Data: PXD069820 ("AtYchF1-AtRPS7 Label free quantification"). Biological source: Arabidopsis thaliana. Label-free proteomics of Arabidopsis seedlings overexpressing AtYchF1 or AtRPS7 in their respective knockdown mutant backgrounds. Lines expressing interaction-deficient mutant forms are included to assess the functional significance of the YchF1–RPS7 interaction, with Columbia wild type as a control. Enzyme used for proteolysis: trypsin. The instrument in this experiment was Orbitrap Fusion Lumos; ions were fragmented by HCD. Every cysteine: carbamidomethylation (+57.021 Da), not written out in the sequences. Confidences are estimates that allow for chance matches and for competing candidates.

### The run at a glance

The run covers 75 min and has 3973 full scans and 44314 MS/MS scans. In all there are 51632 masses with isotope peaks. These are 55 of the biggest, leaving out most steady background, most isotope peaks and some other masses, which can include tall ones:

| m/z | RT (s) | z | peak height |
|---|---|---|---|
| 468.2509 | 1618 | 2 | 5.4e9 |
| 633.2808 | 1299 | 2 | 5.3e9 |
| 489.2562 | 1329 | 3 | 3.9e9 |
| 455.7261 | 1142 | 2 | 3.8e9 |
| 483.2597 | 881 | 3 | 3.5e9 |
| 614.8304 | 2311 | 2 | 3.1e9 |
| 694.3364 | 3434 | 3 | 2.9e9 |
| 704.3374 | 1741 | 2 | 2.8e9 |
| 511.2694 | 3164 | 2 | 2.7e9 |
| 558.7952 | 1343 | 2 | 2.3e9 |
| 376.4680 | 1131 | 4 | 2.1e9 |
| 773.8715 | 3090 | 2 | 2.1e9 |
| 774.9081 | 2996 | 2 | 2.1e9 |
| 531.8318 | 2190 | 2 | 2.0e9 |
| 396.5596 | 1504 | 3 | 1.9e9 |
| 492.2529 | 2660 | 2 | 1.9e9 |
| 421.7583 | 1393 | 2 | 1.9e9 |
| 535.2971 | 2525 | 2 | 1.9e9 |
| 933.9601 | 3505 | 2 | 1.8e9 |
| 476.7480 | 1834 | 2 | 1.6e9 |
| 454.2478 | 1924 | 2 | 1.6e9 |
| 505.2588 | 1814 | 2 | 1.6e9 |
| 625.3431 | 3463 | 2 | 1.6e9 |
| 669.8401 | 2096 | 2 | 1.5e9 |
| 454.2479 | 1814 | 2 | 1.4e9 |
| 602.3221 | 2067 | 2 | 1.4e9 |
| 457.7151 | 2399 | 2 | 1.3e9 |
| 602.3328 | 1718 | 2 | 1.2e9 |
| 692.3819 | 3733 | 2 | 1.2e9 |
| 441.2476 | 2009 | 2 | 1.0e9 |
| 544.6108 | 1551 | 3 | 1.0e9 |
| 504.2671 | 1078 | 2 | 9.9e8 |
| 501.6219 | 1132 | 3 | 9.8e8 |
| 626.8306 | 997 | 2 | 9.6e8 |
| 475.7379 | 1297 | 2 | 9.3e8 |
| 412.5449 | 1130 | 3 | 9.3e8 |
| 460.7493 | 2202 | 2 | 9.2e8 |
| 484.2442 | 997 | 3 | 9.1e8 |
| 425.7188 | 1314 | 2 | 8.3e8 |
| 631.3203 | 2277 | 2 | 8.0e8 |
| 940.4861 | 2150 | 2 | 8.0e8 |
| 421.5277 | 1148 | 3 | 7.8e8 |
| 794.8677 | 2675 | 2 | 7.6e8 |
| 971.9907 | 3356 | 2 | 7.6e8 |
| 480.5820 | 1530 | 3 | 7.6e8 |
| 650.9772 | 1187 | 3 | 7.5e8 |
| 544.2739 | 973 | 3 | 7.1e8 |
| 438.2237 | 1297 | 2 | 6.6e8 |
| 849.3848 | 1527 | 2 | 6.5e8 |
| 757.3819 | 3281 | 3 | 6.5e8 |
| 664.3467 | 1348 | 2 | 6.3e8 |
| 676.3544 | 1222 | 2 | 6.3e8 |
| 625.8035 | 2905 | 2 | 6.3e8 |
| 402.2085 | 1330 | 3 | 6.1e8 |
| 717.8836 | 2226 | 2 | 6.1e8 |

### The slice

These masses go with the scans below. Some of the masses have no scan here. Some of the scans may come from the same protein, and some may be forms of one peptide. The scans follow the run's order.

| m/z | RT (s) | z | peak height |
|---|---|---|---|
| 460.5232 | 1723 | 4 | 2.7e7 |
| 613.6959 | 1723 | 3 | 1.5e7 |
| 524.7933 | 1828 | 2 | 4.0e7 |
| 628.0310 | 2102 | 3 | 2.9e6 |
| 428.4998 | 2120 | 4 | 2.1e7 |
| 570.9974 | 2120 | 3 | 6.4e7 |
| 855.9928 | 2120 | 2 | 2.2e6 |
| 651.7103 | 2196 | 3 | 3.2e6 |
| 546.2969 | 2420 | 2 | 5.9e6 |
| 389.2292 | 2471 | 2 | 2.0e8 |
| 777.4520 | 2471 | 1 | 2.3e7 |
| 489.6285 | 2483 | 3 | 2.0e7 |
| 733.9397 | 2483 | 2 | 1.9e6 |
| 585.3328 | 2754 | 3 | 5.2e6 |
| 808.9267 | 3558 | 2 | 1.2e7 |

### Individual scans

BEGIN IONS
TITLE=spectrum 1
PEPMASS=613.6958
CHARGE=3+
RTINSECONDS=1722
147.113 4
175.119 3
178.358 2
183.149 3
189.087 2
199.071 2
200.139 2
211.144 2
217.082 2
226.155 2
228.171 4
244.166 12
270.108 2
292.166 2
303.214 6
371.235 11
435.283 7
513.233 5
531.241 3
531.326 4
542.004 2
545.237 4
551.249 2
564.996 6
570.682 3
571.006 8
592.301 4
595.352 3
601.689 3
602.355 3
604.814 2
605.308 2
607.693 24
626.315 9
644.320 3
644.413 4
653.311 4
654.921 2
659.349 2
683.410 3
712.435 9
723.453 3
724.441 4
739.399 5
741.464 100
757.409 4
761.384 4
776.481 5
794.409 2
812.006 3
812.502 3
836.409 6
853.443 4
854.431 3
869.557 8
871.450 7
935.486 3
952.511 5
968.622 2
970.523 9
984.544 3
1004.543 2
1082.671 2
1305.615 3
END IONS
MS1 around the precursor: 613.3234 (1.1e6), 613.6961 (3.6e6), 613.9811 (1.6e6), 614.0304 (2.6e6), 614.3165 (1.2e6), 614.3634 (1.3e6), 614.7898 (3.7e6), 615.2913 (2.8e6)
Explained peaks: [(147.113, "y1"), (183.149, "int. PL-CO"), (189.087, "a2"), (199.071, "b2-H2O"), (200.139, "int. AK"), (211.144, "int. PL"), (217.082, "b2"), (226.155, "int. KP"), (228.171, "int. VK"), (270.108, "b3-H2O"), (303.214, "y2"), (371.235, "y6^2"), (435.283, "y7^2"), (513.233, "b5-H2O"), (531.241, "b5"), (531.326, "y4"), (570.682, "y15^3"), (595.352, "int. PLIDR"), (607.693, "precursor-H2O^3"), (626.315, "b6-H2O"), (644.320, "b6"), (644.413, "y5"), (654.921, "y11^2"), (712.435, "y12^2"), (723.453, "y6-H2O"), (724.441, "y6-NH3"), (739.399, "b7-H2O"), (741.464, "y6"), (757.409, "b7"), (776.481, "y13^2"), (812.006, "y14^2"), (812.502, "y14^2 iso1"), (853.443, "b8-H2O"), (854.431, "b8-NH3"), (869.557, "y7"), (871.450, "b8"), (952.511, "b9-H2O"), (968.622, "y8"), (970.523, "b9"), (1082.671, "y9")]
Putative IDs:
1. ESAKDIINVKPLIDRK, probability 99%
Source protein: Oxygen-evolving enhancer protein 3-1, chloroplastic (PSBQ1, Q9XFT3)

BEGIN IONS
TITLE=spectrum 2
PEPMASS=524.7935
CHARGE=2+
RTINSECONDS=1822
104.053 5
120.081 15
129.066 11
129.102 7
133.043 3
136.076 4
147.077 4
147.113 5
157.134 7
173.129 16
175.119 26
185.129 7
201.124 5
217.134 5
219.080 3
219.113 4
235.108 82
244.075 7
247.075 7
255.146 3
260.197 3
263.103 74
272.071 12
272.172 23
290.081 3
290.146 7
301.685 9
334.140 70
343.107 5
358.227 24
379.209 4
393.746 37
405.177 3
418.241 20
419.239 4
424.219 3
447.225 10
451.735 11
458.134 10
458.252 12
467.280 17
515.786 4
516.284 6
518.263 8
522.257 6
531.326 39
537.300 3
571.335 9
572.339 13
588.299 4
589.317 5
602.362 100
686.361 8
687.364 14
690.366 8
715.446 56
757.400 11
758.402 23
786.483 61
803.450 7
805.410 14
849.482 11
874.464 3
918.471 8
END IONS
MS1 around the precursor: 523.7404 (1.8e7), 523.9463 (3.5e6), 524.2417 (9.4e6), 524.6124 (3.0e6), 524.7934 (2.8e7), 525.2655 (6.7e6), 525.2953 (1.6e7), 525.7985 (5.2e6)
Explained peaks: [(120.081, "imm F"), (157.134, "int. AL-CO"), (175.119, "y1"), (185.129, "int. AL"), (219.113, "int. FA"), (235.108, "a2"), (263.103, "b2"), (290.146, "y2"), (301.685, "y5^2"), (334.140, "b3"), (358.227, "y6^2"), (393.746, "y7^2"), (418.241, "y3"), (447.225, "b4"), (467.280, "y8^2"), (515.786, "precursor-H2O^2"), (516.284, "precursor-NH3^2"), (518.263, "b5"), (531.326, "y4"), (602.362, "y5"), (715.446, "y6"), (786.483, "y7"), (874.464, "b8")]
Putative IDs:
1. DFALALKDR, probability 99%
Source protein: Oxygen-evolving enhancer protein 3-1, chloroplastic (PSBQ1, Q9XFT3)

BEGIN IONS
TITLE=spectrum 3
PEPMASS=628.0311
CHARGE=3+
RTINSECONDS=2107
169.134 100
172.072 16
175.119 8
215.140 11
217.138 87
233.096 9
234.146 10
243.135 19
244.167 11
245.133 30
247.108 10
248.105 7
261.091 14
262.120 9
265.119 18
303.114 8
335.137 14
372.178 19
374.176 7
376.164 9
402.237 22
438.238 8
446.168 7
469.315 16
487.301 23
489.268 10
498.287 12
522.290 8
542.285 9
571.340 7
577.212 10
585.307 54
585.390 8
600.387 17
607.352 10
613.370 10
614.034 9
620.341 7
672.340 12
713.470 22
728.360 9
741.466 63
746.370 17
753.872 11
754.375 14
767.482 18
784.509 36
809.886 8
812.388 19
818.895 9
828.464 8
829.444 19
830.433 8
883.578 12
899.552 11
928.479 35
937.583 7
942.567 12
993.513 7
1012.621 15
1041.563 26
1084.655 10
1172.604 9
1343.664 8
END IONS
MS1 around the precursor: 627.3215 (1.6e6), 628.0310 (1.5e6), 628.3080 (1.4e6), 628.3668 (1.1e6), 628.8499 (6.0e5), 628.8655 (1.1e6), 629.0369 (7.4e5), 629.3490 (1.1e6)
Explained peaks: [(741.466, "y6")]
Putative IDs:
1. ESAK[Carbamyl]DIINVKPLIDRK, probability 15%
2. ESAKDIINVK[Carbamyl]PLIDRK, probability 10%
3. [Carbamyl]-ESAKDIINVKPLIDRK, probability 10%
Positional isomers that this scan does not fully resolve.
Source protein: Oxygen-evolving enhancer protein 3-1, chloroplastic (PSBQ1, Q9XFT3), if the peptide is right

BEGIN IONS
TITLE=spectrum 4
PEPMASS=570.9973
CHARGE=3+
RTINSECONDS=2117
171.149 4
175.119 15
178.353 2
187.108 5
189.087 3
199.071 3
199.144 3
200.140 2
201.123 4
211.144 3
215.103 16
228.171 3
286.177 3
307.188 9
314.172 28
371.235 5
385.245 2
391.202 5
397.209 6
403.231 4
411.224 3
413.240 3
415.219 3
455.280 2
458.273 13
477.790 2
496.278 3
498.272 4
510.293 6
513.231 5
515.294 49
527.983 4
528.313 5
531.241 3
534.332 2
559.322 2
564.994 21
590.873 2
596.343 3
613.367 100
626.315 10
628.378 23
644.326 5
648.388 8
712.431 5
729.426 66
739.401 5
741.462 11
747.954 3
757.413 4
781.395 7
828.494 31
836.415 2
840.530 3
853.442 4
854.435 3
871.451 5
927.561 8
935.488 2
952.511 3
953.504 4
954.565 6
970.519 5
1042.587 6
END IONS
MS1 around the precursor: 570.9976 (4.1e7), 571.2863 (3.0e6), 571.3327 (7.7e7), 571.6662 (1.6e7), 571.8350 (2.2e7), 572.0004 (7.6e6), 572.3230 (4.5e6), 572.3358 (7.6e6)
Against scan 1, the neutral mass is about 128.10 Da lighter. Shared peaks include that scan's b5, b6, b7, b8 and b9. Moved by the same mass, divided by the ion's charge: that scan's y2 to 175.119 (y1 here), y4 to 403.231 (y3 here), y6 to 613.367 (y5 here), y6^2 to 307.188 (y5^2 here), y7 to 741.462 (y6 here).
Explained peaks: [(175.119, "y1"), (189.087, "a2"), (199.071, "b2-H2O"), (200.140, "int. AK"), (211.144, "int. PL"), (228.171, "int. VK"), (307.188, "y5^2"), (371.235, "y6^2"), (403.231, "y3"), (477.790, "y8^2"), (513.231, "b5-H2O"), (527.983, "y14^3"), (528.313, "y14^3 iso1"), (531.241, "b5"), (534.332, "y9^2"), (564.994, "precursor-H2O^3"), (590.873, "y10^2"), (596.343, "y5-NH3"), (613.367, "y5"), (626.315, "b6-H2O"), (644.326, "b6"), (648.388, "y11^2"), (712.431, "y12^2"), (739.401, "b7-H2O"), (741.462, "y6"), (747.954, "y13^2"), (757.413, "b7"), (840.530, "y7"), (853.442, "b8-H2O"), (871.451, "b8"), (952.511, "b9-H2O"), (954.565, "y8"), (970.519, "b9")]
Putative IDs:
1. ESAKDIINVKPLIDR, probability 99%
Source protein: Oxygen-evolving enhancer protein 3-1, chloroplastic (PSBQ1, Q9XFT3)
Likely interfering peptide: VDVVTLGPSVR, charge 2, m/z 571.33; its peaks: b2 215.103, b3 314.172, b4 413.240, y4 458.273, y5 515.294, y6 628.378, y7 729.426, y8 828.494, y9 927.561, y10 1042.587

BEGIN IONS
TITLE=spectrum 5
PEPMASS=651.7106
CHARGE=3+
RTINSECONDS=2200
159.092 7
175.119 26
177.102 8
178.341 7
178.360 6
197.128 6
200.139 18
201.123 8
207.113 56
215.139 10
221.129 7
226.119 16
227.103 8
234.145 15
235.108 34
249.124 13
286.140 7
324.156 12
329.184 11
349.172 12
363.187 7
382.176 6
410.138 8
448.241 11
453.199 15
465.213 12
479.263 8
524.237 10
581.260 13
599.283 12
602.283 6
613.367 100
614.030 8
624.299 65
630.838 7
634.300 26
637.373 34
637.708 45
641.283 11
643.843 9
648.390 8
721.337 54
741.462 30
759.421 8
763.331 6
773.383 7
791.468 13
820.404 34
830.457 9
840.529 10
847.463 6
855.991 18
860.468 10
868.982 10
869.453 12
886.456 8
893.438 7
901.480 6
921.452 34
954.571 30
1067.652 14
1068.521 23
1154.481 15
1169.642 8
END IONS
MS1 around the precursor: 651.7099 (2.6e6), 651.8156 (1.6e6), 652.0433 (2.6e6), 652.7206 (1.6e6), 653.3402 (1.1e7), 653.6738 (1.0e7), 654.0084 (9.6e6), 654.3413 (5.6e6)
Explained peaks: [(175.119, "y1"), (226.119, "b2-NH3"), (613.367, "y5"), (648.390, "y11^2"), (741.462, "y6"), (773.383, "b7"), (791.468, "y14^2"), (840.529, "y7"), (855.991, "y15^2"), (886.456, "b8"), (954.571, "y8"), (1067.652, "y9")]
Putative IDs:
1. [Carbamyl]-AKESAKDIINVKPLIDR, probability 45%
2. AK[Carbamyl]ESAKDIINVKPLIDR, probability 40%
Positional isomers that this scan does not fully resolve.
Source protein: Oxygen-evolving enhancer protein 3-1, chloroplastic (PSBQ1, Q9XFT3)

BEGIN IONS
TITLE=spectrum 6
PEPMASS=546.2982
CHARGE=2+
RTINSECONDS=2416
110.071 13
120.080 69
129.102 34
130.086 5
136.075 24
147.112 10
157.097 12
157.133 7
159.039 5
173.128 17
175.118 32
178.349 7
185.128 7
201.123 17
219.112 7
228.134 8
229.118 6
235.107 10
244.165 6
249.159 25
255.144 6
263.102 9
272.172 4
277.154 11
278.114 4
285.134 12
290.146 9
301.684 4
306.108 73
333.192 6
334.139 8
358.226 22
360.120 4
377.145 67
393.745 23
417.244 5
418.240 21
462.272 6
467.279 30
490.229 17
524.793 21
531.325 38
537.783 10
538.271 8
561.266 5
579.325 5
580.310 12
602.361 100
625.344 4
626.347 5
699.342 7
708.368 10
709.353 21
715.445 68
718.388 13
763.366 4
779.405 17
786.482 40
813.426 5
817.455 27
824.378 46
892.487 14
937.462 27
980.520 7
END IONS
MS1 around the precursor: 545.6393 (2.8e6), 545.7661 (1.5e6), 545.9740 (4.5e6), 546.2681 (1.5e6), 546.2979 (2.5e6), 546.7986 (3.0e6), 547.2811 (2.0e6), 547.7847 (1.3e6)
Against scan 2, the neutral mass is about 43.01 Da heavier. Shared peaks include that scan's y4, y5, y5^2, y6, y6^2, y7, y7^2 and y8^2. Moved by the same mass: scan 2's b2 to 306.108, b3 to 377.145, b4 to 490.229, b5 to 561.266.
Explained peaks: [(120.080, "imm F"), (157.133, "int. AL-CO"), (159.039, "b1"), (175.118, "y1"), (185.128, "int. AL"), (219.112, "int. FA"), (278.114, "a2"), (290.146, "y2"), (301.684, "y5^2"), (306.108, "b2"), (358.226, "y6^2"), (377.145, "b3"), (393.745, "y7^2"), (418.240, "y3"), (467.279, "y8^2"), (490.229, "b4"), (531.325, "y4"), (537.783, "precursor-NH3^2"), (561.266, "b5"), (602.361, "y5"), (715.445, "y6"), (786.482, "y7")]
Putative IDs:
1. [Carbamyl]-DFALALKDR, probability 85%
Source protein: Oxygen-evolving enhancer protein 3-1, chloroplastic (PSBQ1, Q9XFT3)

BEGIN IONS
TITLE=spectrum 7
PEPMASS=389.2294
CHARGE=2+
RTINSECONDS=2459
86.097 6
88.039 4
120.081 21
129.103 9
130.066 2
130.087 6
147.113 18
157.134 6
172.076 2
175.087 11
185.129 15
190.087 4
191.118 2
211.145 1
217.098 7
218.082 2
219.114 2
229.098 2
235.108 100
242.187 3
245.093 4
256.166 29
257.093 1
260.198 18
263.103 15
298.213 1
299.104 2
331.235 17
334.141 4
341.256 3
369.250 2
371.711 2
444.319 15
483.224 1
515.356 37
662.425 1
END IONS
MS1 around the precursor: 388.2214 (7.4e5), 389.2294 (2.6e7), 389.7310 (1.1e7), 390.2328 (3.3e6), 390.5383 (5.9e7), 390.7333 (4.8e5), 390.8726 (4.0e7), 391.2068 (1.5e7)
Compared with scan 2, this peptide measures about 271.13 Da lighter. The peaks in common include scan 2's b2 and b3. Moved by the same mass: scan 2's y3 to 147.113 (y1 here), y4 to 260.198 (y2 here), y5 to 331.235 (y3 here), y6 to 444.319 (y4 here), y7 to 515.356 (y5 here).
Explained peaks: [(86.097, "imm L/I"), (88.039, "a1"), (120.081, "imm F"), (129.103, "y1-H2O"), (130.087, "y1-NH3"), (147.113, "y1"), (157.134, "int. AL-CO"), (185.129, "int. AL"), (191.118, "int. FA-CO"), (219.114, "int. FA"), (235.108, "a2"), (242.187, "y2-H2O"), (245.093, "b2-H2O"), (256.166, "int. ALA"), (260.198, "y2"), (263.103, "b2"), (298.213, "int. LAL"), (331.235, "y3"), (334.141, "b3"), (369.250, "int. ALAL"), (444.319, "y4"), (515.356, "y5"), (662.425, "y6")]
Putative IDs:
1. DFALALK, probability 99%
Source protein: Oxygen-evolving enhancer protein 3-1, chloroplastic (PSBQ1, Q9XFT3)

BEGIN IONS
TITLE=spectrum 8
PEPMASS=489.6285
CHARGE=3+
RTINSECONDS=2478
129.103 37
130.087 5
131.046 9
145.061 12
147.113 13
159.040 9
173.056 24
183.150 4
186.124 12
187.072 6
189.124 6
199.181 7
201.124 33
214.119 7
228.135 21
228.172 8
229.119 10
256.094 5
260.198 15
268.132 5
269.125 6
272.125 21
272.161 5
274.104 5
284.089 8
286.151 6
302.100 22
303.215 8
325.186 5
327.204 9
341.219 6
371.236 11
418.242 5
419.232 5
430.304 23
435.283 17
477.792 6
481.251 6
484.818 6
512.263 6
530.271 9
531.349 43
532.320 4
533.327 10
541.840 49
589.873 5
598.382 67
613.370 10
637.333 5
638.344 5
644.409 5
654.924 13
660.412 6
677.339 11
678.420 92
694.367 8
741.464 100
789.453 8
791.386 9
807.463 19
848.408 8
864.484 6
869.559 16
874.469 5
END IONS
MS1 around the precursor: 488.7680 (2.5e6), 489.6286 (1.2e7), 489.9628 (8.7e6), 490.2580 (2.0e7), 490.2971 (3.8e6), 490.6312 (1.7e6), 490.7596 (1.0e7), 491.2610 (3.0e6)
Compared with scan 1, this peptide measures about 372.20 Da lighter. Recurring here: that scan's y1, y2, y5, y6, y6^2, y7, y7^2 and y11^2. Moved by the same mass: that scan's b5 to 159.040 (b1 here), b6 to 272.125 (b2 here).
Explained peaks: [(129.103, "y1-H2O"), (130.087, "y1-NH3"), (131.046, "a1"), (147.113, "y1"), (159.040, "b1"), (272.125, "b2"), (303.215, "y2"), (327.204, "int. INV"), (341.219, "int. IIN"), (371.236, "y6^2"), (418.242, "y3"), (435.283, "y7^2"), (484.818, "y8^2"), (533.327, "y9-NH3^2"), (541.840, "y9^2"), (589.873, "y10-NH3^2"), (598.382, "y10^2"), (644.409, "y5"), (654.924, "y11^2"), (741.464, "y6"), (869.559, "y7")]
Putative IDs:
1. [Carbamyl]-DIINVKPLIDRK, probability 85%
Source protein: Oxygen-evolving enhancer protein 3-1, chloroplastic (PSBQ1, Q9XFT3)

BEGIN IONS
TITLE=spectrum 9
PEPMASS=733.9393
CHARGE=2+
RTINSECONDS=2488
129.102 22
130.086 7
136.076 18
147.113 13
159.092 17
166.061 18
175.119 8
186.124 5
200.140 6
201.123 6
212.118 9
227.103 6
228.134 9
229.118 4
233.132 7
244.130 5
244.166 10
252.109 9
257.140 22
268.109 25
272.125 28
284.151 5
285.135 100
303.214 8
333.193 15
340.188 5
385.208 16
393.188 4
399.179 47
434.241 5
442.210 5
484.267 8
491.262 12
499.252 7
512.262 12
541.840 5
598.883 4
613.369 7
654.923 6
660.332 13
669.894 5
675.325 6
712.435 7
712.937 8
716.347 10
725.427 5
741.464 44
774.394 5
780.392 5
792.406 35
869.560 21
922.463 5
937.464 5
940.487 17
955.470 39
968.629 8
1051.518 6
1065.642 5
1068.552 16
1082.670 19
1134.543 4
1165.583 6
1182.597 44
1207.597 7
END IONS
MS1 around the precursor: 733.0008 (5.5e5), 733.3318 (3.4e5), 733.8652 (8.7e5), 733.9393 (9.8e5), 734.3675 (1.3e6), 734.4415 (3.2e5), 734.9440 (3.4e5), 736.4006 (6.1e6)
Same neutral mass as scan 8, in a different charge state and at about the same time. Shared peaks include scan 8's b2, y1, y2, y6, y7, y9^2 and y11^2.
Explained peaks: [(129.102, "y1-H2O"), (130.086, "y1-NH3"), (147.113, "y1"), (244.130, "a2"), (272.125, "b2"), (303.214, "y2"), (385.208, "b3"), (499.252, "b4"), (541.840, "y9^2"), (654.923, "y11^2"), (725.427, "precursor-NH3^2"), (741.464, "y6"), (869.560, "y7"), (968.629, "y8"), (1065.642, "y9-NH3"), (1082.670, "y9")]
Putative IDs:
1. [Carbamyl]-DIINVKPLIDRK, probability 80%
Source protein: Oxygen-evolving enhancer protein 3-1, chloroplastic (PSBQ1, Q9XFT3), if the peptide is right

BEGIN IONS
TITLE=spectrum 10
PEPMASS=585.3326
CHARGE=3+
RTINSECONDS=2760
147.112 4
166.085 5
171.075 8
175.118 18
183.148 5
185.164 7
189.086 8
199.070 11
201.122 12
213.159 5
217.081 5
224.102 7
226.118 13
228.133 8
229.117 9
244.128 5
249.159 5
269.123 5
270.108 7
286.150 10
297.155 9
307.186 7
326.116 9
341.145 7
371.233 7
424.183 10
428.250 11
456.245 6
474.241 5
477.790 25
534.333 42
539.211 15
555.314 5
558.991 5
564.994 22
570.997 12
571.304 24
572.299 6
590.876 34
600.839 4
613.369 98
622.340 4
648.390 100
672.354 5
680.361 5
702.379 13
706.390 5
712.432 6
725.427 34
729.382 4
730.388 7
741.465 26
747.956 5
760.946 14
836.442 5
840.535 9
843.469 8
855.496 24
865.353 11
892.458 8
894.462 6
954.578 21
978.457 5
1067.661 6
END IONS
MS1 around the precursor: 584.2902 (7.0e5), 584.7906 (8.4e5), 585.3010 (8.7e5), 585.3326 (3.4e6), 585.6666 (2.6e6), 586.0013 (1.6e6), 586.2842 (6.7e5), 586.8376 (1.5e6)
Against scan 4, the neutral mass is about 43.01 Da heavier. The peaks in common include scan 4's y6, y6^2, y7, y8, y8^2, y9^2, y10^2 and y11^2.
Explained peaks: [(175.118, "y1"), (189.086, "a2"), (199.070, "b2-H2O"), (201.122, "int. DI-CO"), (217.081, "b2"), (228.133, "int. IN"), (229.117, "int. DI"), (270.108, "b3-H2O"), (307.186, "y5^2"), (371.233, "y6^2"), (456.245, "int. DIIN"), (477.790, "y8^2"), (534.333, "y9^2"), (590.876, "y10^2"), (613.369, "y5"), (648.390, "y11^2"), (725.427, "y12-NH3^2"), (741.465, "y6"), (760.946, "y13-NH3^2"), (840.535, "y7"), (954.578, "y8"), (1067.661, "y9")]
Putative IDs:
1. ESAK[Carbamyl]DIINVKPLIDR, probability 85%
2. [Carbamyl]-ESAKDIINVKPLIDR, probability 5%
Positional isomers that this scan does not fully resolve.
Source protein: Oxygen-evolving enhancer protein 3-1, chloroplastic (PSBQ1, Q9XFT3)

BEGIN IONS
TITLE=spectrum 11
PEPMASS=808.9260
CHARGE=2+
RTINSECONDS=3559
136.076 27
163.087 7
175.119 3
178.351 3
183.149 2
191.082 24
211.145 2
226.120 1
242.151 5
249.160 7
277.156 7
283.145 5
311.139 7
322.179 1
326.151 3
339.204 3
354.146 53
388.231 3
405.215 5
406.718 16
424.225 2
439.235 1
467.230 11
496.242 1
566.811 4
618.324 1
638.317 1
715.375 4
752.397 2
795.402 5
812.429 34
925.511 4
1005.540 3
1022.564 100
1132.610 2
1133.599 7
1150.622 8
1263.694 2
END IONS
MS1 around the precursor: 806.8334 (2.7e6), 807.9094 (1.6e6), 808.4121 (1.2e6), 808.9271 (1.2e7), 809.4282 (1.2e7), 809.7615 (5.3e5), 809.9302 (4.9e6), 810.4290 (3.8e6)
Explained peaks: [(136.076, "imm Y"), (163.087, "a1"), (175.119, "y1"), (183.149, "int. PL-CO"), (191.082, "b1"), (211.145, "int. PL"), (226.120, "int. QP"), (242.151, "int. LQ"), (249.160, "int. YL-CO"), (277.156, "int. YL"), (326.151, "a2"), (339.204, "int. LQP"), (354.146, "b2"), (388.231, "y4"), (405.215, "int. YLQ"), (406.718, "y8^2"), (439.235, "a3"), (467.230, "b3"), (496.242, "int. PPTEA"), (566.811, "y11-H2O^2"), (618.324, "y6"), (715.375, "y7"), (795.402, "y8-NH3"), (812.429, "y8"), (925.511, "y9"), (1005.540, "y10-NH3"), (1022.564, "y10"), (1132.610, "y11-H2O"), (1133.599, "y11-NH3"), (1150.622, "y11")]
Putative IDs:
1. [Carbamyl]-FYLQPLPPTEAAAR, probability 90%
Source protein: Oxygen-evolving enhancer protein 3-1, chloroplastic (PSBQ1, Q9XFT3)

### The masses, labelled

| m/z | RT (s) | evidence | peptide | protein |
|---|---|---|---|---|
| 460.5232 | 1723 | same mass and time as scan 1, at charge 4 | ESAKDIINVKPLIDRK | PSBQ1 |
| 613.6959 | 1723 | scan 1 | ESAKDIINVKPLIDRK | PSBQ1 |
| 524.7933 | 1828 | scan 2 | DFALALKDR | PSBQ1 |
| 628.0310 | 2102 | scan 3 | ESAK[Carbamyl]DIINVKPLIDRK (only a guess) | PSBQ1, if the peptide is right |
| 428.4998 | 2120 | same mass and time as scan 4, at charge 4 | ESAKDIINVKPLIDR | PSBQ1 |
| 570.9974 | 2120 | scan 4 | ESAKDIINVKPLIDR | PSBQ1 |
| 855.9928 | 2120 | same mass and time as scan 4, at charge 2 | ESAKDIINVKPLIDR | PSBQ1 |
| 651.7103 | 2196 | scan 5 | [Carbamyl]-AKESAKDIINVKPLIDR (site uncertain) | PSBQ1 |
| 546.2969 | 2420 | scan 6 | [Carbamyl]-DFALALKDR | PSBQ1 |
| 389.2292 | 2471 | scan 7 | DFALALK | PSBQ1 |
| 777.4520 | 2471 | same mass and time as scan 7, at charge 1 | DFALALK | PSBQ1 |
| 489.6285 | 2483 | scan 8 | [Carbamyl]-DIINVKPLIDRK | PSBQ1 |
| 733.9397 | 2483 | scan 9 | [Carbamyl]-DIINVKPLIDRK (uncertain) | PSBQ1, if the peptide is right |
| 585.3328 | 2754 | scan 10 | ESAK[Carbamyl]DIINVKPLIDR (site uncertain) | PSBQ1 |
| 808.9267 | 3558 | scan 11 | [Carbamyl]-FYLQPLPPTEAAAR | PSBQ1 |

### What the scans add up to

- Scans 1, 2, 4, 5, 6, 7, 8, 10 and 11: 7 peptides of Oxygen-evolving enhancer protein 3-1, chloroplastic (PSBQ1, Q9XFT3). These scans cover residues 104-144 of its 224 residues. Scans 3 and 9 may belong here too.